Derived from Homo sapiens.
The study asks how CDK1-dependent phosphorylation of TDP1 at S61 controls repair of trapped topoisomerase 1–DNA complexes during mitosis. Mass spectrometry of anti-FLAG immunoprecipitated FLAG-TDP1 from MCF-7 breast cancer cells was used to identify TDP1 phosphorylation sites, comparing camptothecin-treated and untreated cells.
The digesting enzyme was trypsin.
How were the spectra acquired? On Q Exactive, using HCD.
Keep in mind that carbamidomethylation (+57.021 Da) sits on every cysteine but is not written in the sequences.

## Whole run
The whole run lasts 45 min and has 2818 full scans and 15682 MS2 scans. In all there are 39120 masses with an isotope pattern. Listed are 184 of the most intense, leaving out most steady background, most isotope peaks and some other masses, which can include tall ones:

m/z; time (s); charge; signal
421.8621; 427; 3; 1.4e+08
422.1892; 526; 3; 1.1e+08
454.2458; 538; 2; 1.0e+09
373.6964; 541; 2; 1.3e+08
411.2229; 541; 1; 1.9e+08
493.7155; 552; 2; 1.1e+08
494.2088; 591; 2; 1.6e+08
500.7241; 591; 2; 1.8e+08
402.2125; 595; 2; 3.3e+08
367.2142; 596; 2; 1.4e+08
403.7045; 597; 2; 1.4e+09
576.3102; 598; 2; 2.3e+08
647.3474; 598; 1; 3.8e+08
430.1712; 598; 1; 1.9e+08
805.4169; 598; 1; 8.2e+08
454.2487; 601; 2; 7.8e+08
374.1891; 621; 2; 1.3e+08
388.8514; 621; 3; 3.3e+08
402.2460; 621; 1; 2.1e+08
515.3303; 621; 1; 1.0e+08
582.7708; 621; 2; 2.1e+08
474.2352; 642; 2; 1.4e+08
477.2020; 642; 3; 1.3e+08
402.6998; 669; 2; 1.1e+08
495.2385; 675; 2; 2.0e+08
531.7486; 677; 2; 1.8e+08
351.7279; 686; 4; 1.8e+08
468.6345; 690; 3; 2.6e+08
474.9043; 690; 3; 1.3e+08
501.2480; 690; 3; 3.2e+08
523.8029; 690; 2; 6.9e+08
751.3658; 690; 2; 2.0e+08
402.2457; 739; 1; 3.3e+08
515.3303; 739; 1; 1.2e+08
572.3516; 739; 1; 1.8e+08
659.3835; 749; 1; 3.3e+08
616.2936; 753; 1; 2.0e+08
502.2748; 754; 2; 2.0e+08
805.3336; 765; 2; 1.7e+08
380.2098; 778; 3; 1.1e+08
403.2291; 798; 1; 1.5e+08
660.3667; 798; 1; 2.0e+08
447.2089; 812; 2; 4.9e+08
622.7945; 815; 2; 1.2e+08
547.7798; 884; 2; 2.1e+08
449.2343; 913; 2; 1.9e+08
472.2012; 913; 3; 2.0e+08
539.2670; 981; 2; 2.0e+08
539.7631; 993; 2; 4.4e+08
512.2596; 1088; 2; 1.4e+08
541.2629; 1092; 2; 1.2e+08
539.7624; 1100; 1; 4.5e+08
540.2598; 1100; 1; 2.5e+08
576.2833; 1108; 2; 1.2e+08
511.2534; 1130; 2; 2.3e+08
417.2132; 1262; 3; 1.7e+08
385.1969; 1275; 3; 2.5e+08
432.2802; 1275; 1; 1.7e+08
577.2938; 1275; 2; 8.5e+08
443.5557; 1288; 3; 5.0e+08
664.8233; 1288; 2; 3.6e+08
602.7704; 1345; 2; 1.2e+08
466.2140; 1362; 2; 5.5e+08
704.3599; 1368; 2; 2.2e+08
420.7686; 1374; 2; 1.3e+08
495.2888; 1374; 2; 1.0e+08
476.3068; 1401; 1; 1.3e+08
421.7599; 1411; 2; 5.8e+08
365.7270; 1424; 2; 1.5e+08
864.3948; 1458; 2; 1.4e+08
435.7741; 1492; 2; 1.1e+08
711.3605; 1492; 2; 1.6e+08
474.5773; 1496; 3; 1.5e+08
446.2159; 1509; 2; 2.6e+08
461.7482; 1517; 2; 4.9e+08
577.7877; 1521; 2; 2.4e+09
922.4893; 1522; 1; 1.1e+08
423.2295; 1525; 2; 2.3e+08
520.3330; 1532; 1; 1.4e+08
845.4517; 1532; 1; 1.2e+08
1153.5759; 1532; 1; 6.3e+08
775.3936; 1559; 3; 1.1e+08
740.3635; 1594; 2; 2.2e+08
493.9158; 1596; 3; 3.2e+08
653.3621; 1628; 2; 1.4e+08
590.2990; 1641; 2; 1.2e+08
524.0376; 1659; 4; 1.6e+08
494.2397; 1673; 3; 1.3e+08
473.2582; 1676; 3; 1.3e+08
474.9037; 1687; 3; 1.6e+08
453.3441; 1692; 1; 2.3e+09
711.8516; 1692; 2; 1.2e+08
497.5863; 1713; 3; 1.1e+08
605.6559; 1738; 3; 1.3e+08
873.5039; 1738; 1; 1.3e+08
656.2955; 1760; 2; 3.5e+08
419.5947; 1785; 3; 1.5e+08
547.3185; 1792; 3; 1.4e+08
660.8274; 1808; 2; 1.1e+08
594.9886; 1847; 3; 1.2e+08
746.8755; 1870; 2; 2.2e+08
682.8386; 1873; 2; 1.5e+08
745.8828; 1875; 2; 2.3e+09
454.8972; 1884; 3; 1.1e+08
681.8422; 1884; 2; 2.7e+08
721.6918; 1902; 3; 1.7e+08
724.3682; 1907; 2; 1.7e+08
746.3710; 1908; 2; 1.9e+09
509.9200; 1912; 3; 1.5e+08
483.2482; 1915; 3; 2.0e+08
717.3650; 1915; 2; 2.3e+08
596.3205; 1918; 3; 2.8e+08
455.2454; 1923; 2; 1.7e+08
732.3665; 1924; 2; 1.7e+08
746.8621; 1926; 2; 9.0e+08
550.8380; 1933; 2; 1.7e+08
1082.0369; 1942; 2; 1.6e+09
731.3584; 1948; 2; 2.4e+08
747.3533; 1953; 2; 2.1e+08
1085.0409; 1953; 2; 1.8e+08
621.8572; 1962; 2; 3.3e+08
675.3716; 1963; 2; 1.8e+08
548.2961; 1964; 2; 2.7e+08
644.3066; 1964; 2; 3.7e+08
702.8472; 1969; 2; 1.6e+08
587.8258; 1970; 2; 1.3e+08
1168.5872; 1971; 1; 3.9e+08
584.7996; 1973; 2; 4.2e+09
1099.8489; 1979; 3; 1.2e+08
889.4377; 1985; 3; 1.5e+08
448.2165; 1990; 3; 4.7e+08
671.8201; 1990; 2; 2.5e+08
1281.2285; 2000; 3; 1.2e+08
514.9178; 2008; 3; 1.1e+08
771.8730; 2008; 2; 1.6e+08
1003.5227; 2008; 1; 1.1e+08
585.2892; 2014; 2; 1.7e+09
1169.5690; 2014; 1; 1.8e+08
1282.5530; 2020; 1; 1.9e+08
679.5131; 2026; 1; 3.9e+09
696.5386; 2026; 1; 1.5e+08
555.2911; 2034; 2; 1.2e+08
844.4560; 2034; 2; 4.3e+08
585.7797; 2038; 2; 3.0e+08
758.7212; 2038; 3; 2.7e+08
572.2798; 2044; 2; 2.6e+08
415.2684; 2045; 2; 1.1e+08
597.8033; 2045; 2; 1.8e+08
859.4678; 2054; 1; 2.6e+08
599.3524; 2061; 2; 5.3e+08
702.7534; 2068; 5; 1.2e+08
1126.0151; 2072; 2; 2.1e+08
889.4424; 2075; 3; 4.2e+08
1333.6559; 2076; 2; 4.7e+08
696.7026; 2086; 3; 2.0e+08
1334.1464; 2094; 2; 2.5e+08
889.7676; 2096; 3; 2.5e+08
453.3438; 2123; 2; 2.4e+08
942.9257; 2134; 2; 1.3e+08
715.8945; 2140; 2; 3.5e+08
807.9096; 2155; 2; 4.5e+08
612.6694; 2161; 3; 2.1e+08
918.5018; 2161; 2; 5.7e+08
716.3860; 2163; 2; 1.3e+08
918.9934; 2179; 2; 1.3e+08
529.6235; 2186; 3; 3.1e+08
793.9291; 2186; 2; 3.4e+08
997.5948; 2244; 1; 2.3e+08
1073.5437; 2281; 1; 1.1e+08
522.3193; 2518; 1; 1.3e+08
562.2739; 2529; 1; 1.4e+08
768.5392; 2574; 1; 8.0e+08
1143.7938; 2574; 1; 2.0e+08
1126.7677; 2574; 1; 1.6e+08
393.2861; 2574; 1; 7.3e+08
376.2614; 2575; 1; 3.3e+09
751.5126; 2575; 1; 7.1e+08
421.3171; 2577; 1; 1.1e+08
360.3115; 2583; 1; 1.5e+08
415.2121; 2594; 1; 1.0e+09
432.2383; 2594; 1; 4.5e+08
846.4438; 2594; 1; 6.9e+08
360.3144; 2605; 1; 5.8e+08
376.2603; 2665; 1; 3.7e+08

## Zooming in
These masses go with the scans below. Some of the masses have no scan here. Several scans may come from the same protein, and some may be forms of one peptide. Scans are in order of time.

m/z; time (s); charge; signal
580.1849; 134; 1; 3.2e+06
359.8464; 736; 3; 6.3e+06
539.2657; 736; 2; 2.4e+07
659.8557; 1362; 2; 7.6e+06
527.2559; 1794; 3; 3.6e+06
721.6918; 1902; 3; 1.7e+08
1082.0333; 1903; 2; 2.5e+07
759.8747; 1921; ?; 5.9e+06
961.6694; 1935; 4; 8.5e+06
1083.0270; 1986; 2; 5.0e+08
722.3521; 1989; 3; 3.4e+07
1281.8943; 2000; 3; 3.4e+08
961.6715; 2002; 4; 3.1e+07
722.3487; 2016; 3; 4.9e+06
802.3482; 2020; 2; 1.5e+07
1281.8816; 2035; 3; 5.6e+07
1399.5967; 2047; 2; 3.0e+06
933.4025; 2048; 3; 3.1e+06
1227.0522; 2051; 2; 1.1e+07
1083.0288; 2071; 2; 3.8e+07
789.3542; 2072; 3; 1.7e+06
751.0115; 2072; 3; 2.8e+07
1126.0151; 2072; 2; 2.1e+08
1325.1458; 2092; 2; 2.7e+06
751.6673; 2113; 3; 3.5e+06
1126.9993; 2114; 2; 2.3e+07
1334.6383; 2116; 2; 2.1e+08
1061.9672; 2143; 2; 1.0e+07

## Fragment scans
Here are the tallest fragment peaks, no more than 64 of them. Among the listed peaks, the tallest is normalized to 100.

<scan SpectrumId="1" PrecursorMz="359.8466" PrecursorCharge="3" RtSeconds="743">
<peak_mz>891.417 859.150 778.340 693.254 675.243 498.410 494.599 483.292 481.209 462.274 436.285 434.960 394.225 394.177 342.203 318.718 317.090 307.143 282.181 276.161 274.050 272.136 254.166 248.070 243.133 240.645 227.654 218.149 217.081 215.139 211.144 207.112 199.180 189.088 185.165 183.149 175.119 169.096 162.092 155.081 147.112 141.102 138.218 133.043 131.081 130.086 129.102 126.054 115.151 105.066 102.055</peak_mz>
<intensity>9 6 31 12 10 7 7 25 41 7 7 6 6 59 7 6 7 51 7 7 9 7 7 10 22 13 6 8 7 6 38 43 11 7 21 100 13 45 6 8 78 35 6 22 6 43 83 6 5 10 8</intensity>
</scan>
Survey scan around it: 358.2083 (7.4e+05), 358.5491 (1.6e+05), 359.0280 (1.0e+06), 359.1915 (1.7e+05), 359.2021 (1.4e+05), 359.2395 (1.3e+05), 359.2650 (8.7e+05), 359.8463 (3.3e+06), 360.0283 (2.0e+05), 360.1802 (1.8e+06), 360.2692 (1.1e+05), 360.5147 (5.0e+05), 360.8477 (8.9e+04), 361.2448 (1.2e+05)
Rank 1: APILSDSSCK, firm, 99%
From: Serine protease 1 (PRSS1, P00760, Bos taurus), a common contaminant
Fragment matches:
129.10 y1-H2O
147.11 y1
394.18 y3
307.14 y2
169.10 b2
130.09 y1-NH3
481.21 y4
141.10 a2
778.34 y7-H2O
133.04 immonium C(cam)
891.42 y8-H2O
282.18 b3

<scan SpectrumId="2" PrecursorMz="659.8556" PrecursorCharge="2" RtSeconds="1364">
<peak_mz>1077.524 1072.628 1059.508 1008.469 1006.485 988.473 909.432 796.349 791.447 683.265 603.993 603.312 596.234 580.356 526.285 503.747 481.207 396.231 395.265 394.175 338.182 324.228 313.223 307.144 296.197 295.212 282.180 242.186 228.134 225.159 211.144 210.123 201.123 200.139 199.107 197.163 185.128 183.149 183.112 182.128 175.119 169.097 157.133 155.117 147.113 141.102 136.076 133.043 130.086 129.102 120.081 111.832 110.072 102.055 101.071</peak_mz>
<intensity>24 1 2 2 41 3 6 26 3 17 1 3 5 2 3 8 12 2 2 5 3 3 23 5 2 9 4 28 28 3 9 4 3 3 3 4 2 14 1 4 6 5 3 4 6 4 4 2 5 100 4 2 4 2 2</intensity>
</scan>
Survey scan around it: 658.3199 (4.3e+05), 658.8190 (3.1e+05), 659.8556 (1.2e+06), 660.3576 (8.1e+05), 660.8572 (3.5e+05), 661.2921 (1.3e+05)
Against scan 1, the neutral mass is about 241.18 Da heavier. Shared peaks include scan 1's y1, y2, y3 and y4.
Rank 1: LKAPILSDSSCK, firm, 99%
From: Serine protease 1 (PRSS1, P00760, Bos taurus), a common contaminant
Fragment matches:
129.10 y1-H2O
1006.49 y9
242.19 b2
796.35 y7
1077.52 y10
313.22 b3
683.27 y6
183.15 internal-PI-CO
481.21 y4
211.14 internal-PI
295.21 b3-H2O
503.75 y9++
909.43 y8
147.11 y1
596.23 y5
307.14 y2
169.10 internal-AP
130.09 y1-NH3
394.18 y3
282.18 internal-API
141.10 internal-AP-CO
324.23 internal-PIL
200.14 internal-KA
988.47 y9-H2O
225.16 b2-NH3
603.31 y11++
201.12 internal-LS
526.29 internal-PILSD
296.20 b3-NH3
395.27 internal-APIL
133.04 immonium C(cam)
1059.51 y10-H2O
183.11 internal-LS-H2O

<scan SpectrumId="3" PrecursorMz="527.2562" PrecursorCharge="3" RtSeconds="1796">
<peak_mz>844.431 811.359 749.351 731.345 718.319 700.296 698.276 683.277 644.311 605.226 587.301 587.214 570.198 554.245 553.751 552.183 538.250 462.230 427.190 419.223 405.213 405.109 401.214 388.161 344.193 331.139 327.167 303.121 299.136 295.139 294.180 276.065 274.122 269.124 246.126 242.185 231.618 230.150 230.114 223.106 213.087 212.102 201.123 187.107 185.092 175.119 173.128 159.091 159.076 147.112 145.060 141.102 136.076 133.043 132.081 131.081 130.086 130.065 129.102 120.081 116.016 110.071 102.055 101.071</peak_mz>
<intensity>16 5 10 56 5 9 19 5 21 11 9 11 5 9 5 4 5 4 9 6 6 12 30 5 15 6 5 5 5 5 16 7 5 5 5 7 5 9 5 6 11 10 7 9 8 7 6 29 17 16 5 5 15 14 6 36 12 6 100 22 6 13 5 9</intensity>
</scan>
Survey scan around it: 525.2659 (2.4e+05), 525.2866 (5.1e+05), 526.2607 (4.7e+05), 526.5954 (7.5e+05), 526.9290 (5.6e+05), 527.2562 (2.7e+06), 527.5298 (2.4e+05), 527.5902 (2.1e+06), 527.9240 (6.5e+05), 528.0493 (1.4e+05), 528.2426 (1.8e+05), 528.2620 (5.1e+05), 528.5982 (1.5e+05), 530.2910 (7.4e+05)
Rank 1: SAGTQCLISGWGNTK, good, 90%
From: Serine protease 1 (PRSS1, P00760, Bos taurus), a common contaminant
Fragment matches:
129.10 y1-H2O
731.35 y7-H2O
131.08 a2
401.21 y4-H2O
159.09 immonium W
644.31 y6-H2O
159.08 b2
844.43 y8-H2O
147.11 y1
344.19 y3-H2O
133.04 immonium C(cam)
130.09 y1-NH3
605.23 b6
587.21 b6-H2O
749.35 y7
212.10 internal-TQ-H2O
230.15 y2-H2O
101.07 immonium Q
587.30 y5-H2O
700.30 b7-H2O
427.19 b5-H2O
201.12 internal-IS
331.14 internal-SGW
173.13 internal-IS-CO
419.22 y4
718.32 b7
274.12 internal-CL
246.13 internal-CL-CO
388.16 internal-SGWG
145.06 internal-SG
230.11 internal-TQ
299.14 b4-H2O

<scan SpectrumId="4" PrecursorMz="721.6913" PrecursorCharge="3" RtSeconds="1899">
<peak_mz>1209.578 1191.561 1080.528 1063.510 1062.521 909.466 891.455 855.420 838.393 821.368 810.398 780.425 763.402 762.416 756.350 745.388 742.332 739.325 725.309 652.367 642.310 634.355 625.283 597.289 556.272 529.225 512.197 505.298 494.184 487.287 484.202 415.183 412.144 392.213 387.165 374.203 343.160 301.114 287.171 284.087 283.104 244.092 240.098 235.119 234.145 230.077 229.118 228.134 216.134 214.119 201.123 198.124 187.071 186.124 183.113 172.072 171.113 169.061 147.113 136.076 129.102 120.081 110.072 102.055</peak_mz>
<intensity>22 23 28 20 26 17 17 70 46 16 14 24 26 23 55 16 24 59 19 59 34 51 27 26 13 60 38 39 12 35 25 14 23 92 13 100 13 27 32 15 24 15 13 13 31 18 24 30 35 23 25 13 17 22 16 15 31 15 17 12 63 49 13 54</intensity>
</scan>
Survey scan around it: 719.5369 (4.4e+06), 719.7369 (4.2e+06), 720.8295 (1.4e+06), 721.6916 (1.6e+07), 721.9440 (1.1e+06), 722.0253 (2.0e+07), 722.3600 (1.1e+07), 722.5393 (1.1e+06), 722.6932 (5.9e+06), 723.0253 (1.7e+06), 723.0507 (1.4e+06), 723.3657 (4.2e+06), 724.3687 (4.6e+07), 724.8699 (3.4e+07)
Rank 1: LGEDNINVVEGNEQFISASK, firm, 99%
From: Serine protease 1 (PRSS1, P00760, Bos taurus), a common contaminant
Fragment matches:
374.20 y4-H2O
392.21 y4
855.42 b8
129.10 y1-H2O
529.23 b5
739.33 b7-NH3
652.37 y6
756.35 b7
102.06 immonium E
634.36 y6-H2O
120.08 immonium F
838.39 b8-NH3
505.30 y5
512.20 b5-NH3
487.29 y5-H2O
216.13 y2-H2O
642.31 b6
287.17 y3-H2O
171.11 b2
234.15 y2
228.13 internal-NI
1080.53 y10
625.28 b6-NH3
301.11 internal-EGN
763.40 y7-NH3
1062.52 y10-H2O
201.12 internal-IS
780.43 y7
283.10 internal-EGN-H2O
229.12 internal-VE
214.12 internal-NV
1191.56 y11-H2O
762.42 y7-H2O
1209.58 y11
186.12 internal-NV-CO
1063.51 y10-NH3
230.08 internal-DN
891.46 y8-H2O
909.47 y8
187.07 internal-GE
147.11 y1
183.11 internal-IS-H2O
172.07 internal-GN
169.06 internal-GE-H2O
244.09 internal-NE
415.18 b4
343.16 internal-DNI

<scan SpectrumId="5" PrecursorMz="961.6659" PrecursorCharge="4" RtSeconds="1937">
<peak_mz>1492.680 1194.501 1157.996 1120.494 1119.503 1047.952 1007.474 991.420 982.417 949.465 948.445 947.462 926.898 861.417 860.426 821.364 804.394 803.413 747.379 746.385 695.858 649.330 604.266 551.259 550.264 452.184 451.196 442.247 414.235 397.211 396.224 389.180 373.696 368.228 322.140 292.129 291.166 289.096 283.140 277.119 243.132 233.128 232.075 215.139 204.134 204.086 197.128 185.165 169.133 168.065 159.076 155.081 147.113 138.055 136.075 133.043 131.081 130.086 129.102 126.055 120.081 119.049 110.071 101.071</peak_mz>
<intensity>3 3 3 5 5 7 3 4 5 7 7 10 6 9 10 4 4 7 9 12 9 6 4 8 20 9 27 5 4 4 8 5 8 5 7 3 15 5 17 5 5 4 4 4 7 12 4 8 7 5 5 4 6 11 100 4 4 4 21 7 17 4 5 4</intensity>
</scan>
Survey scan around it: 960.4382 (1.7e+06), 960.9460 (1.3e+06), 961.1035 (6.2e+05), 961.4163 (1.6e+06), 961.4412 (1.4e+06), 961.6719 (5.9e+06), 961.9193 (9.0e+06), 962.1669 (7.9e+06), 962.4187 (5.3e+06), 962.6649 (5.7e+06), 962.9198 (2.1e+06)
Rank 1: SAYPGQITSNMFCAGYLEGGKDSCQ[Deamidated]GDSGGPVVCSGK as its M+1 isotope, fair, 75%; SAYPGQITSN[Deamidated]MFCAGYLEGGKDSCQ[Deamidated]GDSGGPVVCSGK, speculative, 10%
From: Serine protease 1 (PRSS1, P00760, Bos taurus), a common contaminant
Fragment matches under the best match:
136.08 immonium Y
451.20 y4
129.10 y1-H2O
550.26 y5
120.08 immonium F
283.14 internal-PGQ
291.17 y3
746.39 y7
947.46 y10
860.43 y9
396.22 internal-PGQI
373.70 y7++
551.26 y12-H2O++
169.13 internal-PV-CO
322.14 b3
1047.95 y21++
803.41 y8
204.13 y2
926.90 y19++
147.11 y1
649.33 y6
389.18 internal-AYPG
289.10 internal-CAG
159.08 b2
243.13 internal-LE
1119.50 y12
982.42 y20-H2O++
991.42 y20++
101.07 immonium Q
133.04 immonium C(cam)
215.14 internal-IT
197.13 internal-PV
131.08 a2
155.08 internal-PG
130.09 y1-NH3
604.27 b6
232.08 internal-CA
292.13 internal-AGY
1158.00 y23++

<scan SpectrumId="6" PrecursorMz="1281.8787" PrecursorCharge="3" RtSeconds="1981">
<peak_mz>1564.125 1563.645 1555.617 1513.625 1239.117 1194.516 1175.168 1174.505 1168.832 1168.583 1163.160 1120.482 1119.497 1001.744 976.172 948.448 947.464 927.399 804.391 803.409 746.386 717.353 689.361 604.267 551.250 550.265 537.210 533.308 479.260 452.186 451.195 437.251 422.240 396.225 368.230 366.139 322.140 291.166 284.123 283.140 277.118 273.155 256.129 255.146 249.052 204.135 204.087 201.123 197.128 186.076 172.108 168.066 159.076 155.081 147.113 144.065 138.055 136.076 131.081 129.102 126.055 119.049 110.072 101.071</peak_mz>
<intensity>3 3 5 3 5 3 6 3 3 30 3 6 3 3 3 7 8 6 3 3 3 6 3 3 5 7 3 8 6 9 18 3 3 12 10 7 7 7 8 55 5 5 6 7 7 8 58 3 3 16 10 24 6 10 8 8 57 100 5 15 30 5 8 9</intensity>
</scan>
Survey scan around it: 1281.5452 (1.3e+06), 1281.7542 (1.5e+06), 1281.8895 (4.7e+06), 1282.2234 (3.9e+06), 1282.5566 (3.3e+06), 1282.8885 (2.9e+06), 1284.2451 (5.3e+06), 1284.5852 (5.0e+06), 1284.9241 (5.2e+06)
Rank 1: SAYPGQITSN[Deamidated]MFCAGYLEGGKDSCQGDSGGPVVCSGK as its M+1 isotope, speculative, 25%; SAYPGQITSN[Deamidated]MFCAGYLEGGKDSCQ[Deamidated]GDSGGPVVCSGK, speculative, 20%; SAYPGQITSNMFCAGYLEGGKDSCQ[Deamidated]GDSGGPVVCSGK as its M+1 isotope, speculative, 5%
From: Serine protease 1 (PRSS1, P00760, Bos taurus), a common contaminant, if the peptide is right
Fragment matches under the best match:
136.08 immonium Y
283.14 internal-PGQ
451.20 y4
129.10 y1-H2O
396.23 internal-PGQI
101.07 immonium Q
204.14 y2
147.11 y1
947.46 y10
550.27 y5
322.14 b3
291.17 y3
717.35 b7
159.08 b2
1120.48 y22-NH3++
273.16 y3-H2O
131.08 a2
551.25 y12-H2O++
746.39 y7
604.27 b6
1174.51 y34+++
803.41 y8
1119.50 y12
689.36 a7
1563.65 y30++

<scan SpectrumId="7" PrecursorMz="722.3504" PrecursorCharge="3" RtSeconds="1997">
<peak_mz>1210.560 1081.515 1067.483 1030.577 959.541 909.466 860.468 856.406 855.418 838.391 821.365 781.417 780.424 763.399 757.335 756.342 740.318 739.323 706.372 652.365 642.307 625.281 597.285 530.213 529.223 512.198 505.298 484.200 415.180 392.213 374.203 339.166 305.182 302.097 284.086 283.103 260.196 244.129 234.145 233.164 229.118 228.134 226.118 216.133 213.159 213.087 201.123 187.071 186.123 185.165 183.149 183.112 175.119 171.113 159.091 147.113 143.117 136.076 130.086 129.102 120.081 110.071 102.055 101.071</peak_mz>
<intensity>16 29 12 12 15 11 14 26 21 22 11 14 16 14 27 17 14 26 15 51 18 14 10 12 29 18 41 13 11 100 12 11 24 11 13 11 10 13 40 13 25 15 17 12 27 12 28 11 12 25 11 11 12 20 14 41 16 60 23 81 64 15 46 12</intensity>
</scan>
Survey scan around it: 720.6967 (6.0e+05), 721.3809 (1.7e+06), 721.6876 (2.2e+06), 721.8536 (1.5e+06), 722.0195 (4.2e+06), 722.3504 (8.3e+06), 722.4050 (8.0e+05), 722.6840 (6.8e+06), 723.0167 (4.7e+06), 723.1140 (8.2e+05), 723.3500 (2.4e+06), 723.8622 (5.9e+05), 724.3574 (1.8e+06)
Rank 1: LGEDNINVVEGN[Deamidated]EQFISASK as its M+1 isotope, fair, 65%; LGEDNIN[Deamidated]VVEGN[Deamidated]EQFISASK, speculative, 20%
From: Serine protease 1 (PRSS1, P00760, Bos taurus), a common contaminant
Fragment matches under the best match:
392.21 y4
129.10 y1-H2O
120.08 immonium F
652.37 y6
102.06 immonium E
147.11 y1
505.30 y5
234.15 y2
529.22 b5
1081.52 y10
201.12 internal-IS
739.32 b7-NH3
229.12 internal-VE
305.18 y3
130.09 y1-NH3
838.39 b8-NH3
855.42 b8
171.11 b2
642.31 b6
512.20 b5-NH3
143.12 a2
780.42 y7
1210.56 y11
228.13 internal-NI
625.28 b6-NH3
763.40 y7-NH3
284.09 internal-GED-H2O
101.07 immonium Q
374.20 y4-H2O
216.13 y2-H2O
187.07 internal-GE
302.10 internal-GED
909.47 y8
415.18 b4
183.11 internal-IS-H2O

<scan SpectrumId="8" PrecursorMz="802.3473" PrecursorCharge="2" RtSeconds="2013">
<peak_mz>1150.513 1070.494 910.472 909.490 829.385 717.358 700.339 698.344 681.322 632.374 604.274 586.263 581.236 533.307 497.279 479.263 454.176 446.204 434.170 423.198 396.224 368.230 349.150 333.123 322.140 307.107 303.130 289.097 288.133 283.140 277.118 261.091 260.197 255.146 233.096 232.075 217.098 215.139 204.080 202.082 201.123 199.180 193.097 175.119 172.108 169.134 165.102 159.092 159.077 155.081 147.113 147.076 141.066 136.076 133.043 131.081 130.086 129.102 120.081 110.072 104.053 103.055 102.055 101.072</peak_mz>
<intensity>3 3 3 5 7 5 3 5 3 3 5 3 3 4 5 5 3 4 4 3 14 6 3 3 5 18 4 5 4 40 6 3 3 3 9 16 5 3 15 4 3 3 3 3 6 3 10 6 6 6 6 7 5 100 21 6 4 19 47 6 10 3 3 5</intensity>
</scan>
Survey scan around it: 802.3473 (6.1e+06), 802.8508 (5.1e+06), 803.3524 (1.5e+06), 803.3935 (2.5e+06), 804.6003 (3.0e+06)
Rank 1: SAYPGQITSNMFCAG, good, 95%
From: Serine protease 1 (PRSS1, P00760, Bos taurus), a common contaminant
Fragment matches:
136.08 immonium Y
120.08 immonium F
283.14 internal-PGQ
133.04 immonium C(cam)
307.11 y3
232.08 internal-CA
204.08 internal-CA-CO
396.22 internal-PGQI
104.05 immonium M
147.08 y2
131.08 a2
159.08 b2
155.08 internal-PG
101.07 immonium Q
141.07 b2-H2O
717.36 b7
289.10 y3-H2O
322.14 b3
604.27 b6
434.17 internal-TSNM
202.08 internal-SN
303.13 internal-TSN
446.20 internal-YPGQ
454.18 y4
586.26 b6-H2O
215.14 internal-IT
333.12 internal-SNM
1150.51 b11

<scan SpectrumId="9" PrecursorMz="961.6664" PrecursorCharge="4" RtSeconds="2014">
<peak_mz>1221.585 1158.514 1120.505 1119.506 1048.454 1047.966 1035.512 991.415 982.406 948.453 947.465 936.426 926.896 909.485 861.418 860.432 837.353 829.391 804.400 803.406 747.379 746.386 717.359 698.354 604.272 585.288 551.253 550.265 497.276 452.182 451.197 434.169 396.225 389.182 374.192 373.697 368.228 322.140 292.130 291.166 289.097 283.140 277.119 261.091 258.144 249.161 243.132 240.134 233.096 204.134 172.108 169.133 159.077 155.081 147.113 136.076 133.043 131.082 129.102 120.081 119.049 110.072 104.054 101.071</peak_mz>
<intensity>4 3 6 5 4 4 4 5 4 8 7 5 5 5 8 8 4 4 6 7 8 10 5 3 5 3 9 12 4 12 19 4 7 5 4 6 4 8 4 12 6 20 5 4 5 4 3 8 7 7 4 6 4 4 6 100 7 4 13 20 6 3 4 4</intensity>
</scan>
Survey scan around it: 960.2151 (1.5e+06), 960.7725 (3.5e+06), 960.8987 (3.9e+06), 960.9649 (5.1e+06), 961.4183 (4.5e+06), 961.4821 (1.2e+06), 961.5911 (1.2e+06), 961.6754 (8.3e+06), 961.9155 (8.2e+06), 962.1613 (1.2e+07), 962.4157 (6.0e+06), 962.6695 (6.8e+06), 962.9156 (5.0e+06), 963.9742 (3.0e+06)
Rank 1: SAYPGQITSNMFCAGYLEGGKDSCQ[Deamidated]GDSGGPVVCSGK as its M+1 isotope, fair, 80%; SAYPGQITSN[Deamidated]MFCAGYLEGGKDSCQ[Deamidated]GDSGGPVVCSGK, speculative, 5%
From: Serine protease 1 (PRSS1, P00760, Bos taurus), a common contaminant
Fragment matches under the best match:
136.08 immonium Y
283.14 internal-PGQ
120.08 immonium F
451.20 y4
129.10 y1-H2O
550.27 y5
291.17 y3
746.39 y7
551.25 y12-H2O++
860.43 y9
322.14 b3
204.13 y2
396.23 internal-PGQI
947.47 y10
803.41 y8
133.04 immonium C(cam)
147.11 y1
1120.51 y12 13C
373.70 y7++
289.10 internal-CAG
926.90 y19++
389.18 internal-AYPG
991.42 y20++
604.27 b6
717.36 b7
1119.51 y12
1047.97 y21++
159.08 b2
434.17 y4-NH3
155.08 internal-PG
101.07 immonium Q
104.05 immonium M
131.08 a2
292.13 internal-AGY
982.41 y20-H2O++
243.13 internal-LE

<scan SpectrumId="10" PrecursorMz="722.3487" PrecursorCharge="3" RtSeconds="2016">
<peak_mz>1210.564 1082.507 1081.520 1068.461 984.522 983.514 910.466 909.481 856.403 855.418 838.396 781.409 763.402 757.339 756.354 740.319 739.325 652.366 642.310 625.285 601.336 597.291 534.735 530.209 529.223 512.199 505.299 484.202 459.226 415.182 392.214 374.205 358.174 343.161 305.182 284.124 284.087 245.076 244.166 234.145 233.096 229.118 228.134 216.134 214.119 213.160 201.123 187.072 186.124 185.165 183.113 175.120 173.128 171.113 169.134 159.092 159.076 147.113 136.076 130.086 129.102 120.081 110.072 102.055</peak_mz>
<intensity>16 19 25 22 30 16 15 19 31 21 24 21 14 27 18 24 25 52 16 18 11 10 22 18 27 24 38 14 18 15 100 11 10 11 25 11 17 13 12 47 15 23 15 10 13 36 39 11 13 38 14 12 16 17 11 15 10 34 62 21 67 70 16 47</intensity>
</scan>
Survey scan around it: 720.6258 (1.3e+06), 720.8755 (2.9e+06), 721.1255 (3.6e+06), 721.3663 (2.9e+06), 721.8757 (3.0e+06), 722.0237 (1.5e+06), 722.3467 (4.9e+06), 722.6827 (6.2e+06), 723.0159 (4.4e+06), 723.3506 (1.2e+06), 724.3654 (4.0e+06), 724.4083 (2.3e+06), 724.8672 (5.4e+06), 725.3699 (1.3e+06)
Rank 1: LGEDNINVVEGNEQ[Deamidated]FISASK as its M+1 isotope, tentative, 55%; LGEDNIN[Deamidated]VVEGNEQ[Deamidated]FISASK, speculative, 25%
From: Serine protease 1 (PRSS1, P00760, Bos taurus), a common contaminant
Fragment matches under the best match:
392.21 y4
120.08 immonium F
129.10 y1-H2O
652.37 y6
234.15 y2
102.06 immonium E
201.12 internal-IS
505.30 y5
147.11 y1
529.22 b5
305.18 y3
1081.52 y10
739.33 b7-NH3
838.40 b8-NH3
512.20 b5-NH3
229.12 internal-VE
781.41 y7
855.42 b8
130.09 y1-NH3
625.29 b6-NH3
756.35 b7
171.11 b2
642.31 b6
1210.56 y11
173.13 internal-IS-CO
415.18 b4
228.13 internal-NI
763.40 y7-H2O
183.11 internal-IS-H2O
186.12 internal-NV-CO
214.12 internal-NV
245.08 internal-ED
374.21 y4-H2O
343.16 internal-DNI
187.07 internal-GE
159.08 internal-SA
216.13 y2-H2O

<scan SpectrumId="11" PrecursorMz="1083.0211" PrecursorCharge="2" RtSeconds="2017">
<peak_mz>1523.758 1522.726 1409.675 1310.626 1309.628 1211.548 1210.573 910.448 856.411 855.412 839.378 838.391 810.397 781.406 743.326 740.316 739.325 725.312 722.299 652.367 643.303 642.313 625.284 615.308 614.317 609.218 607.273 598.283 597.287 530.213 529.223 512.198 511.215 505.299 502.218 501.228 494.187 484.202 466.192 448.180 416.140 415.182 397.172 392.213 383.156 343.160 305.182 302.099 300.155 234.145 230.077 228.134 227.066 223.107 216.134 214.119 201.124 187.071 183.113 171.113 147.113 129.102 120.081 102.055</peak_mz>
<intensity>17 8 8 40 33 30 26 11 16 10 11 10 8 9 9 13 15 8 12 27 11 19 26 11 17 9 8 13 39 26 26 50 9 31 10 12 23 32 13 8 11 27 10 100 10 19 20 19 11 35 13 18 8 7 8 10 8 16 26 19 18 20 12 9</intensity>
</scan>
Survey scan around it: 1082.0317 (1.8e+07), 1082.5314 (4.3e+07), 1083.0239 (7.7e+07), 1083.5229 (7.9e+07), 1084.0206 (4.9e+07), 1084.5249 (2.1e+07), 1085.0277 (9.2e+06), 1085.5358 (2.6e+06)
Rank 1: LGEDNINVVEGNEQ[Deamidated]FISASK as its M+1 isotope, tentative, 40%; LGEDNINVVEGN[Deamidated]EQ[Deamidated]FISASK, speculative, 35%; LGEDNIN[Deamidated]VVEGNEQ[Deamidated]FISASK, speculative, 5%
From: Serine protease 1 (PRSS1, P00760, Bos taurus), a common contaminant, if the peptide is right
Fragment matches under the best match:
392.21 y4
512.20 b5-NH3
1310.63 y12 13C
234.15 y2
1309.63 y12
505.30 y5
415.18 b4
652.37 y6
529.22 b5
625.28 b6-NH3
183.11 internal-IS-H2O
305.18 y3
129.10 y1-H2O
642.31 b6
343.16 internal-DNI
302.10 internal-GED
171.11 b2
147.11 y1
228.13 internal-NI
614.32 a6
856.41 b8 13C
187.07 internal-GE
739.33 b7-NH3
230.08 internal-DN
120.08 immonium F
501.23 a5
416.14 internal-GEDN
300.16 b3
910.45 y8
397.17 b4-H2O
838.39 b8-NH3
855.41 b8
214.12 internal-NV
781.41 y7
102.06 immonium E
511.22 b5-H2O
201.12 internal-IS
216.13 y2-H2O
1522.73 y14

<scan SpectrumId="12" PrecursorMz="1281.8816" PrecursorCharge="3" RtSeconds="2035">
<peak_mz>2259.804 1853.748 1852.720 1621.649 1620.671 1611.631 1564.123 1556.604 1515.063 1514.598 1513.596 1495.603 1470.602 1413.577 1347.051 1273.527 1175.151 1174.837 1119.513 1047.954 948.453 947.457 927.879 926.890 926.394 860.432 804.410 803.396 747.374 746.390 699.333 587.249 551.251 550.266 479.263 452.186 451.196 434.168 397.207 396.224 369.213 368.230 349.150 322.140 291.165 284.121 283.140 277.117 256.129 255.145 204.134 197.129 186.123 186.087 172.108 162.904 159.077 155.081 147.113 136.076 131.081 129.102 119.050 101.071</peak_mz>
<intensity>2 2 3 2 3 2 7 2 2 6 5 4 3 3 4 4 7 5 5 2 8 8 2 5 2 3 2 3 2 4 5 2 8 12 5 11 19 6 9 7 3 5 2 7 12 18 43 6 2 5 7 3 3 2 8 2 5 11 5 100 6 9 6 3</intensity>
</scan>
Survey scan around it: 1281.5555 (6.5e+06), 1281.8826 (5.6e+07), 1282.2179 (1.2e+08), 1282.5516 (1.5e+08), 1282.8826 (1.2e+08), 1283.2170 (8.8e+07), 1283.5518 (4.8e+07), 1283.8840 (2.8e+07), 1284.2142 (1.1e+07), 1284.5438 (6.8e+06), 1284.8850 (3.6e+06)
Rank 1: SAYPGQITSN[Deamidated]MFCAGYLEGGKDSCQ[Deamidated]GDSGGPVVCSGK, good, 90%
From: Serine protease 1 (PRSS1, P00760, Bos taurus), a common contaminant
Fragment matches:
136.08 immonium Y
283.14 internal-PGQ
451.20 y4
291.17 y3
550.27 y5
155.08 internal-PG
129.10 y1-H2O
948.45 y10 13C
947.46 y10
551.25 y12-H2O++
204.13 y2
396.22 internal-PGQI
322.14 b3
1564.12 y30++
131.08 a2
434.17 y4-NH3
159.08 b2
699.33 b7-H2O
926.89 y19++
1513.60 y29++
147.11 y1
1119.51 y12
1174.84 y34+++
1347.05 y26++
1495.60 y15
1273.53 y25++
746.39 y7
1620.67 y31++
101.07 immonium Q
186.12 y2-H2O
803.40 y8
860.43 y9
197.13 internal-PV
1047.95 y21++
186.09 internal-GQ
587.25 b6-NH3

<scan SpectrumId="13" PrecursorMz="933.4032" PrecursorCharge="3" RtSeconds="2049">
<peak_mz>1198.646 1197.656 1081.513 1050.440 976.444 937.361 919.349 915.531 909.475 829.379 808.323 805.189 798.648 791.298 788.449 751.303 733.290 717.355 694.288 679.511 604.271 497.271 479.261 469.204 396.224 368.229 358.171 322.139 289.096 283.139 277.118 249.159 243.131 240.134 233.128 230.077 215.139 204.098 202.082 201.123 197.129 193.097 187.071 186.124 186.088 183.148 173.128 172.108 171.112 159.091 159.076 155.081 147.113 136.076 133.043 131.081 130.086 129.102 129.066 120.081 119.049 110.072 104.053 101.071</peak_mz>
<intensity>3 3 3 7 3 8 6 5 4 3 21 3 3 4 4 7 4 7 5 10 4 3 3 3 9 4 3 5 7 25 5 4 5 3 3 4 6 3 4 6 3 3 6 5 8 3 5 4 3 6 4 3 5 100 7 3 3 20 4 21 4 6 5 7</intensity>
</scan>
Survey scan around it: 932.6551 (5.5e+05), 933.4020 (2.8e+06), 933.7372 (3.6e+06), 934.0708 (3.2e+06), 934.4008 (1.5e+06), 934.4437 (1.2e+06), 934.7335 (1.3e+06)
Compared with scan 8, this peptide measures about 1194.51 Da heavier. Shared peaks include scan 8's b2, b3, b6 and b7.
Rank 1: SAYPGQITSNMFCAGYLEGGKDSCQG, good, 90%
From: Serine protease 1 (PRSS1, P00760, Bos taurus), a common contaminant
Fragment matches:
136.08 immonium Y
283.14 internal-PGQ
808.32 y8
120.08 immonium F
396.22 internal-PGQI
186.09 y2-H2O
937.36 y9
101.07 immonium Q
289.10 internal-CQ
133.04 immonium C(cam)
717.36 b7
751.30 y7
215.14 internal-IT
187.07 y2-NH3
919.35 y9-H2O
322.14 b3
243.13 internal-LE
104.05 immonium M
186.12 internal-GK
694.29 y6
202.08 internal-SN
159.08 b2
733.29 y7-H2O
604.27 b6
129.07 internal-AG
791.30 y8-NH3
155.08 internal-PG
204.10 y2
131.08 a2
497.27 internal-PGQIT
197.13 internal-IT-H2O
358.17 internal-GGKD

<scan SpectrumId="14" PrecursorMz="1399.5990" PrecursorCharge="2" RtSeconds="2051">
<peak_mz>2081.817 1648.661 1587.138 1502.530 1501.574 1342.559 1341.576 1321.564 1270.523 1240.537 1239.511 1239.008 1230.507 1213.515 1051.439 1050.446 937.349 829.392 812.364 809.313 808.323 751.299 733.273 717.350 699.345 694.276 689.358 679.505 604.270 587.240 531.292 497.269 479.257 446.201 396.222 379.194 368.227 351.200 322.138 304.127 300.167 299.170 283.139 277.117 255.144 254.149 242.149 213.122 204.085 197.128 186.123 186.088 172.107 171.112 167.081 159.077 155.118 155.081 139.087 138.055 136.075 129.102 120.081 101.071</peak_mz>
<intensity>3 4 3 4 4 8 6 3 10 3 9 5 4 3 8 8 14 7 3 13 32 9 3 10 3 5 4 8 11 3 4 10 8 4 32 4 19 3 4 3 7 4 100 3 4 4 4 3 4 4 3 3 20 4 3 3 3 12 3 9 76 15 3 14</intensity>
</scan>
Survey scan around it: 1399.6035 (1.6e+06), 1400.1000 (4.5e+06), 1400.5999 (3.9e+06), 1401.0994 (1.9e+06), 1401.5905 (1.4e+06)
Same neutral mass as scan 13, at another charge and at about the same time. Shared peaks include that scan's b2, b3, b6, b7, y6, y7, y8 and y9.
Rank 1: SAYPGQITSNMFCAGYLEGGKDSCQG, good, 90%
From: Serine protease 1 (PRSS1, P00760, Bos taurus), a common contaminant
Fragment matches:
283.14 internal-PGQ
136.08 immonium Y
396.22 internal-PGQI
808.32 y8
101.07 immonium Q
937.35 y9
604.27 b6
1270.52 y12
717.35 b7
497.27 internal-PGQIT
751.30 y7
1239.51 y23++ 13C
1050.45 y10
1341.58 y13
694.28 y6
1239.01 y23++
322.14 b3
446.20 internal-YPGQ
1648.66 y15
689.36 a7
1501.57 y14
1230.51 y23-NH3++
299.17 internal-GQI
2081.82 y19
1213.52 y11
159.08 b2
587.24 b6-NH3
304.13 b3-H2O
120.08 immonium F
699.35 b7-H2O

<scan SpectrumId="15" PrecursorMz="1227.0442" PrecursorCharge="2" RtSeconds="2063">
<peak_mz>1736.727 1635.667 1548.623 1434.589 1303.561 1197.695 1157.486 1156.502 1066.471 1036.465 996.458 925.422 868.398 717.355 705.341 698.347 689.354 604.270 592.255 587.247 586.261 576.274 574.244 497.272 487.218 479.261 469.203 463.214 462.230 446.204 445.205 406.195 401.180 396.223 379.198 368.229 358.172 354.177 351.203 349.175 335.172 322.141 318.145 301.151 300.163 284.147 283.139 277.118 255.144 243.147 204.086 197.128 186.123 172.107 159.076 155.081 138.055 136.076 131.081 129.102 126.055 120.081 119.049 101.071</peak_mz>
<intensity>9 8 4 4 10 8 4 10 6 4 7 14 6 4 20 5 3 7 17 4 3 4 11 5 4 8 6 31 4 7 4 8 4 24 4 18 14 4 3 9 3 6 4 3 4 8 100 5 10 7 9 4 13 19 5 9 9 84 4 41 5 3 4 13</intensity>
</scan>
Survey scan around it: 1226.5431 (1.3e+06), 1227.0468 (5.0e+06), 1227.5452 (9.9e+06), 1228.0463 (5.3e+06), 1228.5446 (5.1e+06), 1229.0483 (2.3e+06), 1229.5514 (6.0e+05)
Relative to scan 14, this peptide measures about 345.11 Da lighter. Recurring here: that scan's b2, b3, b6 and b7. Shifted by that mass: that scan's y6 to 349.18 (y3 here), y7 to 406.20 (y4 here), y8 to 463.21 (y5 here), y10 to 705.34 (y7 here), y11 to 868.40 (y8 here).
Rank 1: SAYPGQITSNMFCAGYLEGGKDS, firm, 99%
From: Serine protease 1 (PRSS1, P00760, Bos taurus), a common contaminant
Fragment matches:
283.14 internal-PGQ
136.08 immonium Y
463.21 y5
396.22 internal-PGQI
705.34 y7
592.26 y6
925.42 y9
358.17 internal-GGKD
101.07 immonium Q
186.12 internal-GK
574.24 y6-H2O
1303.56 y12
1156.50 y11
1736.73 y16
349.18 y3
155.08 internal-PG
406.20 y4
1635.67 y15
243.15 internal-GGK
996.46 y10
446.20 internal-YPGQ
604.27 b6
868.40 y8
1066.47 y20++
322.14 b3
497.27 internal-PGQIT
159.08 b2
717.36 b7
445.21 y5-H2O
401.18 b4-H2O
131.08 a2
1548.62 y14
576.27 a6
1434.59 y13
587.25 b6-NH3
318.15 internal-YPG
301.15 internal-GKD
586.26 b6-H2O
120.08 immonium F

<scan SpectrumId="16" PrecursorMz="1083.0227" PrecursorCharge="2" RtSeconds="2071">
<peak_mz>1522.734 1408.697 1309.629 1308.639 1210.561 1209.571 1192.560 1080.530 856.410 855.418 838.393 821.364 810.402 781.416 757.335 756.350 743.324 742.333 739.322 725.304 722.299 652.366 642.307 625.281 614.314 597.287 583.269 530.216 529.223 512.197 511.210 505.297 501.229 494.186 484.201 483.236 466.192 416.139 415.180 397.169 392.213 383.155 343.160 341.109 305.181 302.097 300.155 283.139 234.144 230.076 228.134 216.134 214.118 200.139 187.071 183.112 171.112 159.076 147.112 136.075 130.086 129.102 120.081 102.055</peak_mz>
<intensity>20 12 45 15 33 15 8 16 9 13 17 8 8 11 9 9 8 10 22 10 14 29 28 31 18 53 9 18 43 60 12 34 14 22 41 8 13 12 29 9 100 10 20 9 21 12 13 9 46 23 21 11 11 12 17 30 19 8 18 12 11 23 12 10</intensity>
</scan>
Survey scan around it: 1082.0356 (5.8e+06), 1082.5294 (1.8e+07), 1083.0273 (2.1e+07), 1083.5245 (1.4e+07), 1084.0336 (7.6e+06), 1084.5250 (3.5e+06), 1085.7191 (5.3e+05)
Rank 1: LGEDNINVVEGNEQ[Deamidated]FISASK as its M+1 isotope, good, 90%
From: Serine protease 1 (PRSS1, P00760, Bos taurus), a common contaminant
Fragment matches:
392.21 y4
512.20 b5-NH3
234.14 y2
1309.63 y12
529.22 b5
505.30 y5
1210.56 y11
625.28 b6-NH3
652.37 y6
415.18 b4
642.31 b6
230.08 internal-DN
129.10 y1-H2O
739.32 b7-NH3
228.13 internal-NI
305.18 y3
343.16 internal-DNI
1522.73 y14
171.11 b2
147.11 y1
614.31 a6
187.07 internal-GE
838.39 b8-NH3
501.23 a5
300.16 b3
855.42 b8
1408.70 y13
120.08 immonium F
200.14 internal-NI-CO
511.21 b5-H2O
416.14 internal-GEDN
302.10 internal-GED
130.09 y1-NH3
216.13 y2-H2O
214.12 internal-NV
102.06 immonium E
397.17 b4-H2O
756.35 b7
159.08 internal-SA

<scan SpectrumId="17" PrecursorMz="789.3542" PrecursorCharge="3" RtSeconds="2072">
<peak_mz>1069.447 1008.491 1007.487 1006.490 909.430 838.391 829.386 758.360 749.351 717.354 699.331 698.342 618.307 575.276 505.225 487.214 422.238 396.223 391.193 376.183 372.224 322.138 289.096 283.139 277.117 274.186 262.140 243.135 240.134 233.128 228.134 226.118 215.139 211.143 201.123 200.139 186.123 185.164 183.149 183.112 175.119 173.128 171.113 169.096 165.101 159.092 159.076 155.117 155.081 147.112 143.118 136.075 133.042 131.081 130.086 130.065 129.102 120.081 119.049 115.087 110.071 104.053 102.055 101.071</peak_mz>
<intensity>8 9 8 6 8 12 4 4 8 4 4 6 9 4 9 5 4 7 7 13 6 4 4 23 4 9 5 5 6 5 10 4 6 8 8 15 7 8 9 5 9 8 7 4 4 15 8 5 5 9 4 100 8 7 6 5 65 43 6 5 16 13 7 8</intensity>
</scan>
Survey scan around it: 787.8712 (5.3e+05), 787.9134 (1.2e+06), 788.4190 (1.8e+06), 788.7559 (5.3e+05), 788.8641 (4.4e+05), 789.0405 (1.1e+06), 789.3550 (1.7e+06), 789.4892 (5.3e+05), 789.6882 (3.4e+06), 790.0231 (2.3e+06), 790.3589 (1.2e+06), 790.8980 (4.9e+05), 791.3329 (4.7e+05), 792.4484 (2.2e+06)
Relative to scan 15, this peptide measures about 87.03 Da lighter. Recurring here: that scan's b2, b3 and b7. Shifted by that mass: scan 15's y3 to 262.14 (y2 here), y5 to 376.18 (y4 here), y6 to 505.23 (y5 here), y7 to 618.31 (y6 here), y9 to 838.39 (y8 here).
Rank 1: SAYPGQITSNMFCAGYLEGGKD, firm, 99%
From: Serine protease 1 (PRSS1, P00760, Bos taurus), a common contaminant
Fragment matches:
136.08 immonium Y
120.08 immonium F
283.14 internal-PGQ
376.18 y4
104.05 immonium M
838.39 y8
505.23 y5
618.31 y6
909.43 y9
133.04 immonium C(cam)
1069.45 y10
159.08 b2
101.07 immonium Q
131.08 a2
102.06 immonium E
396.22 internal-PGQI
391.19 y7++
487.21 y5-H2O
262.14 y2
717.35 b7
322.14 b3
289.10 internal-CAG

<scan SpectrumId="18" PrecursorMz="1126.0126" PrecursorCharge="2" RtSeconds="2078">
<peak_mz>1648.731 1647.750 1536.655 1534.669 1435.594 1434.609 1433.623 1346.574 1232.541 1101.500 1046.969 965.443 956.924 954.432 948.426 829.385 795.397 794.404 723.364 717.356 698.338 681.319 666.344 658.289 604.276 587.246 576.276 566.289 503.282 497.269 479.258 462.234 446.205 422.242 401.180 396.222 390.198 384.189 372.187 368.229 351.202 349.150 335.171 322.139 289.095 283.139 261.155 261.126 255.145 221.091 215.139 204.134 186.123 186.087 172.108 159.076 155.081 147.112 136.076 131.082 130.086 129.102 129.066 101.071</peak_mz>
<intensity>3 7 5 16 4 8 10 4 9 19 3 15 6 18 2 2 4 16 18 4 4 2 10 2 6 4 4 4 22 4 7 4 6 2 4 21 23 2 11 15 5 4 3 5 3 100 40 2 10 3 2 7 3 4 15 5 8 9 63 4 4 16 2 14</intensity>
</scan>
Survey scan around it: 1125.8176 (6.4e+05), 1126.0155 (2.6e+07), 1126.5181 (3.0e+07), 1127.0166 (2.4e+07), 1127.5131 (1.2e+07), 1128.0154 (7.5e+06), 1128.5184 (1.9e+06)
Relative to scan 17, this peptide measures about 115.03 Da lighter. Shared peaks include scan 17's b2, b3 and b7. Shifted by that mass: that scan's y2 to 147.11 (y1 here), y4 to 261.16 (y3 here), y5 to 390.20 (y4 here), y6 to 503.28 (y5 here), y8 to 723.36 (y7 here).
Rank 1: SAYPGQITSNMFCAGYLEGGK, firm, 99%
From: Serine protease 1 (PRSS1, P00760, Bos taurus), a common contaminant
Fragment matches:
283.14 internal-PGQ
136.08 immonium Y
261.16 y3
390.20 y4
503.28 y5
396.22 internal-PGQI
1101.50 y10
723.36 y7
954.43 y9
1534.67 y14
794.40 y8
129.10 y1-H2O
965.44 y18++
101.07 immonium Q
372.19 y4-H2O
666.34 y6
1433.62 y13
147.11 y1
1232.54 y11
155.08 internal-PG
204.13 y2
1647.75 y15
446.21 internal-YPGQ
956.92 y18-NH3++
604.28 b6
322.14 b3
159.08 b2
717.36 b7
497.27 internal-PGQIT
130.09 y1-NH3
1346.57 y12
587.25 b6-NH3
401.18 b4-H2O
186.09 internal-GQ
131.08 a2
576.28 a6
186.12 y2-H2O
289.10 internal-CAG
221.09 internal-GY
1046.97 y19++
215.14 internal-IT
129.07 internal-AG

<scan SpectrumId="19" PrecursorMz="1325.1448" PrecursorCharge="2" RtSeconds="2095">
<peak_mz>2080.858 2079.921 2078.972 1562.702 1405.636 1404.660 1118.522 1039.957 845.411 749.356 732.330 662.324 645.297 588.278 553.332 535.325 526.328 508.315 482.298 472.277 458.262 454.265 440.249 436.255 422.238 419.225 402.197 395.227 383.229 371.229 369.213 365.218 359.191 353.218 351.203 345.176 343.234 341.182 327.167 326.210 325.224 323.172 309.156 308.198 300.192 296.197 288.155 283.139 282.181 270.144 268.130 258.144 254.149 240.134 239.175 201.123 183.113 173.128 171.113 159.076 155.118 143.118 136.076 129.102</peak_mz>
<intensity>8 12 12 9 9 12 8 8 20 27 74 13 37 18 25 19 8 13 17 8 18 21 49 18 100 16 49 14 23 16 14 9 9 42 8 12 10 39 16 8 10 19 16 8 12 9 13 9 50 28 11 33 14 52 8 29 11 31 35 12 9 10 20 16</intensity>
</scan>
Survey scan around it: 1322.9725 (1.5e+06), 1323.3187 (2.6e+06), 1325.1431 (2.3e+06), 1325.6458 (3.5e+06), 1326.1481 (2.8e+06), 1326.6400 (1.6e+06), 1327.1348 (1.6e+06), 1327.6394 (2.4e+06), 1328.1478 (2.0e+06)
Rank 1: none found

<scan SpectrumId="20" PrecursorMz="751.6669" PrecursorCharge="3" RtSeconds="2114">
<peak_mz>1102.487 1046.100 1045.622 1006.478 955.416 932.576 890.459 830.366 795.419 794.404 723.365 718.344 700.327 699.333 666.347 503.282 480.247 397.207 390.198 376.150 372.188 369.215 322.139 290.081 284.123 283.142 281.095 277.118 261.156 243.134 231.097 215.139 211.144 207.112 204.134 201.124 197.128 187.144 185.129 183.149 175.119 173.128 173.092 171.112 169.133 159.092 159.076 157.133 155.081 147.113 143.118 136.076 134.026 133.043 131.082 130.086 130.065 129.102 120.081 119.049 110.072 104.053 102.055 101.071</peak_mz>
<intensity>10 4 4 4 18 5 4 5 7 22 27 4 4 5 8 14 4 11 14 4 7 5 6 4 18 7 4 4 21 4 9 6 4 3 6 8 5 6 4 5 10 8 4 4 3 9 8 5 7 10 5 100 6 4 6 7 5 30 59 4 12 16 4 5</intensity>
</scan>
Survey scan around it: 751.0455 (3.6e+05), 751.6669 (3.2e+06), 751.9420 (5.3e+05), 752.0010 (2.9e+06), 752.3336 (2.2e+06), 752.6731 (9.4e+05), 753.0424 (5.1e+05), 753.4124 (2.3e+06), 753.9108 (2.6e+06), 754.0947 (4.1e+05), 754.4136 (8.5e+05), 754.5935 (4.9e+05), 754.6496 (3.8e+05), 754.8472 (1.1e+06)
Against scan 18, the neutral mass is about 1.97 Da heavier. Shared peaks include scan 18's y1, y2, y3, y4, y5, y6, y7 and y8.
Rank 1: SAYPGQ[Deamidated]ITSN[Deamidated]MFCAGYLEGGK, fair, 75%; SAYPGQ[Deamidated]ITSNMFCAGYLEGGK as its M+1 isotope, speculative, 10%
From: Serine protease 1 (PRSS1, P00760, Bos taurus), a common contaminant
Fragment matches under the best match:
136.08 immonium Y
120.08 immonium F
129.10 y1-H2O
723.37 y7
794.40 y8
261.16 y3
284.12 internal-PGQ[Deamidated]
104.05 immonium M
390.20 y4
503.28 y5
397.21 internal-PGQ[Deamidated]I
147.11 y1
159.08 b2
666.35 y6
372.19 y4-H2O
155.08 internal-PG
130.09 y1-NH3
131.08 y3++
322.14 b3
215.14 internal-IT
187.14 internal-IT-CO
204.13 y2
197.13 internal-IT-H2O
102.06 immonium E
718.34 b7
700.33 b7-H2O
243.13 internal-Q[Deamidated]I
133.04 immonium C(cam)

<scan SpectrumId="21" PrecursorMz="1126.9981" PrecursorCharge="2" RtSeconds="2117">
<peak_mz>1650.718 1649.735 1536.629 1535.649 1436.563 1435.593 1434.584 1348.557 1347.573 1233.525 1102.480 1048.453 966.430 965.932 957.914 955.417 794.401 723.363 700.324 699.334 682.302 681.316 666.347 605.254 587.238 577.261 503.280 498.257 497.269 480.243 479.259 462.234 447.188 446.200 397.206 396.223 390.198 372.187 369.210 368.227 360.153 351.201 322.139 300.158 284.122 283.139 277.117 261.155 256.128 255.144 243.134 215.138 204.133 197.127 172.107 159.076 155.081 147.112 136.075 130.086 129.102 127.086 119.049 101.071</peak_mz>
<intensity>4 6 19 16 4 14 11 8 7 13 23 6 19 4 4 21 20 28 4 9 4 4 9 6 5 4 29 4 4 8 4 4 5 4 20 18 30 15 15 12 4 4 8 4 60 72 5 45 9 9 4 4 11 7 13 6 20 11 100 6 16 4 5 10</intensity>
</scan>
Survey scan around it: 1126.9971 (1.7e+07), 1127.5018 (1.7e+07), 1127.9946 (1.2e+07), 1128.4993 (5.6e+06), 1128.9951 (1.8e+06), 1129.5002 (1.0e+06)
Rank 1: not identified

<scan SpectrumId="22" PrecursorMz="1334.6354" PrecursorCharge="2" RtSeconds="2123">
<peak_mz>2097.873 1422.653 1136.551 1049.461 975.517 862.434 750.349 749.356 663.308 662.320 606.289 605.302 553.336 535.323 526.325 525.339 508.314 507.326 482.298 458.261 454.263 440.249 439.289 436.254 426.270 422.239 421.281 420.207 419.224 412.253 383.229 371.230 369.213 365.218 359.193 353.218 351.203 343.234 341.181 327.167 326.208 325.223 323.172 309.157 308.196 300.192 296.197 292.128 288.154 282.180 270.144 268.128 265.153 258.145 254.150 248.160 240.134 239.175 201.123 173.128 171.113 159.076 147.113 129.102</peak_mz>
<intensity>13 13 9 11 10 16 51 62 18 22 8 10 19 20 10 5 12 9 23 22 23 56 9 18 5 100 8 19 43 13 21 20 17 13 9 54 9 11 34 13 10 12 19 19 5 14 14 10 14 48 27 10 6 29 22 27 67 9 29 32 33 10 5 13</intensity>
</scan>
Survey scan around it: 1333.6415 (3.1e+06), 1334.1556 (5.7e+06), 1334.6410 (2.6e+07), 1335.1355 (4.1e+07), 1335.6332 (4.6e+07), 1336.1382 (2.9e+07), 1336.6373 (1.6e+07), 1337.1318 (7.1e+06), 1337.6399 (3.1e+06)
Rank 1: VASISLPTSCASAGTQ[Deamidated]CLISGWGNTK as its M+1 isotope, fair, 80%
From: Serine protease 1 (PRSS1, P00760, Bos taurus), a common contaminant, if the peptide is right
Fragment matches:
240.13 b3-H2O
749.36 y7
440.25 b5-H2O
353.22 b4-H2O
419.22 y4
171.11 b2
258.15 b3
248.16 y2
270.14 internal-SIS-H2O
458.26 b5
662.32 y6
371.23 b4
553.34 b6-H2O
862.43 y8
288.15 internal-SIS
129.10 y1-H2O
1422.65 y13
343.23 a4
605.30 y5
975.52 y9
359.19 internal-ASIS
147.11 y1

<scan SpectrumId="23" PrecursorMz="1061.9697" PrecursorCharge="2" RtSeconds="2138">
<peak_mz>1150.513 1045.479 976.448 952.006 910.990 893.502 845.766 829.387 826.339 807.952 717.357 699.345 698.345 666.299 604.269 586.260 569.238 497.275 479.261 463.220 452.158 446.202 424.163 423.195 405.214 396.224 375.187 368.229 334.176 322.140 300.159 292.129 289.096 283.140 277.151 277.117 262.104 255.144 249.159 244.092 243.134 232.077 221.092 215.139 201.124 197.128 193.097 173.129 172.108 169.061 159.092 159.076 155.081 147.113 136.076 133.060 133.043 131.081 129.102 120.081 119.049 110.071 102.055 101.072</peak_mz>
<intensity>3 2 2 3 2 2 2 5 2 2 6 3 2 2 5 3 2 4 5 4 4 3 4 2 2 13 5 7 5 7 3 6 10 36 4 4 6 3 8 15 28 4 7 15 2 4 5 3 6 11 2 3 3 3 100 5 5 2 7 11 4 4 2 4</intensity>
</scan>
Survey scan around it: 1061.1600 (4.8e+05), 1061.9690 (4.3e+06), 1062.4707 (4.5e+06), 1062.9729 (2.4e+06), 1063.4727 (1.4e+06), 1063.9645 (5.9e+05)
Compared with scan 18, the neutral mass is about 128.09 Da lighter. Recurring here: that scan's b2, b3, b6 and b7. Shifted by that mass: scan 18's y5 to 375.19 (y4 here), y9 to 826.34 (y8 here).
Rank 1: SAYPGQITSNMFCAGYLEGG, firm, 99%
From: Serine protease 1 (PRSS1, P00760, Bos taurus), a common contaminant
Fragment matches:
136.08 immonium Y
283.14 internal-PGQ
244.09 y3-H2O
396.22 internal-PGQI
120.08 immonium F
289.10 internal-CAG
322.14 b3
717.36 b7
292.13 internal-AGY
262.10 y3
133.06 y2
604.27 b6
375.19 y4
133.04 immonium C(cam)
334.18 internal-GYL
101.07 immonium Q
452.16 internal-CAGY
463.22 internal-GYLE
159.08 b2
1150.51 b11
699.35 b7-H2O
446.20 internal-YPGQ
586.26 b6-H2O
826.34 y8
405.21 internal-AGYL
131.08 a2
102.06 immonium E

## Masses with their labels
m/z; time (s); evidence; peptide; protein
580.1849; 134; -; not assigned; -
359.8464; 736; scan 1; APILSDSSCK; PRSS1 of Bos taurus, a contaminant
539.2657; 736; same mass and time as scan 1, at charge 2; APILSDSSCK; PRSS1 of Bos taurus, a contaminant
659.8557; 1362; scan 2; LKAPILSDSSCK; PRSS1 of Bos taurus, a contaminant
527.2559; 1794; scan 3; SAGTQCLISGWGNTK; PRSS1 of Bos taurus, a contaminant
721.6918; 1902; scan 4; LGEDNINVVEGNEQFISASK; PRSS1 of Bos taurus, a contaminant
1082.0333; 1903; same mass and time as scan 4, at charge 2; LGEDNINVVEGNEQFISASK; PRSS1 of Bos taurus, a contaminant
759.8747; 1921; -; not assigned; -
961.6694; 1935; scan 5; SAYPGQITSNMFCAGYLEGGKDSCQ[Deamidated]GDSGGPVVCSGK as its M+1 isotope (uncertain); PRSS1 of Bos taurus, a contaminant
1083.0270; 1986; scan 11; LGEDNINVVEGNEQ[Deamidated]FISASK as its M+1 isotope (only a guess); PRSS1 of Bos taurus, a contaminant, if the peptide is right
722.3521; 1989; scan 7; LGEDNINVVEGN[Deamidated]EQFISASK as its M+1 isotope (uncertain); PRSS1 of Bos taurus, a contaminant
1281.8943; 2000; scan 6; SAYPGQITSN[Deamidated]MFCAGYLEGGKDSCQGDSGGPVVCSGK as its M+1 isotope (only a guess); PRSS1 of Bos taurus, a contaminant, if the peptide is right
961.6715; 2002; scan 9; SAYPGQITSNMFCAGYLEGGKDSCQ[Deamidated]GDSGGPVVCSGK as its M+1 isotope (uncertain); PRSS1 of Bos taurus, a contaminant
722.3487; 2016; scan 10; LGEDNINVVEGNEQ[Deamidated]FISASK as its M+1 isotope (uncertain); PRSS1 of Bos taurus, a contaminant
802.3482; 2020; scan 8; SAYPGQITSNMFCAG; PRSS1 of Bos taurus, a contaminant
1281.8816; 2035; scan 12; SAYPGQITSN[Deamidated]MFCAGYLEGGKDSCQ[Deamidated]GDSGGPVVCSGK; PRSS1 of Bos taurus, a contaminant
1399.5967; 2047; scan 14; SAYPGQITSNMFCAGYLEGGKDSCQG; PRSS1 of Bos taurus, a contaminant
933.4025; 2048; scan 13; SAYPGQITSNMFCAGYLEGGKDSCQG; PRSS1 of Bos taurus, a contaminant
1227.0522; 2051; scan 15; SAYPGQITSNMFCAGYLEGGKDS; PRSS1 of Bos taurus, a contaminant
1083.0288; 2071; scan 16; LGEDNINVVEGNEQ[Deamidated]FISASK as its M+1 isotope; PRSS1 of Bos taurus, a contaminant
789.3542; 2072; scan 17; SAYPGQITSNMFCAGYLEGGKD; PRSS1 of Bos taurus, a contaminant
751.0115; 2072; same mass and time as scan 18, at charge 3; SAYPGQITSNMFCAGYLEGGK; PRSS1 of Bos taurus, a contaminant
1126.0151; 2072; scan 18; SAYPGQITSNMFCAGYLEGGK; PRSS1 of Bos taurus, a contaminant
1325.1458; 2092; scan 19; not assigned; -
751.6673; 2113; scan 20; SAYPGQ[Deamidated]ITSN[Deamidated]MFCAGYLEGGK (uncertain); PRSS1 of Bos taurus, a contaminant
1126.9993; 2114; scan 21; not assigned; -
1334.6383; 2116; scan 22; VASISLPTSCASAGTQ[Deamidated]CLISGWGNTK as its M+1 isotope (uncertain); PRSS1 of Bos taurus, a contaminant, if the peptide is right
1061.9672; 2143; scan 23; SAYPGQITSNMFCAGYLEGG; PRSS1 of Bos taurus, a contaminant

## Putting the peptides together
- Scans 1, 2, 3, 4, 5, 7, 8, 9, 10, 12, 13, 14, 15, 16, 17, 18, 20 and 23: 11 peptides of Serine protease 1 (PRSS1, P00760, Bos taurus), a common contaminant. These scans cover residues 73-92, 134-148 and 161-209 of its 246 residues. Scans 6, 11 and 22 may belong here too.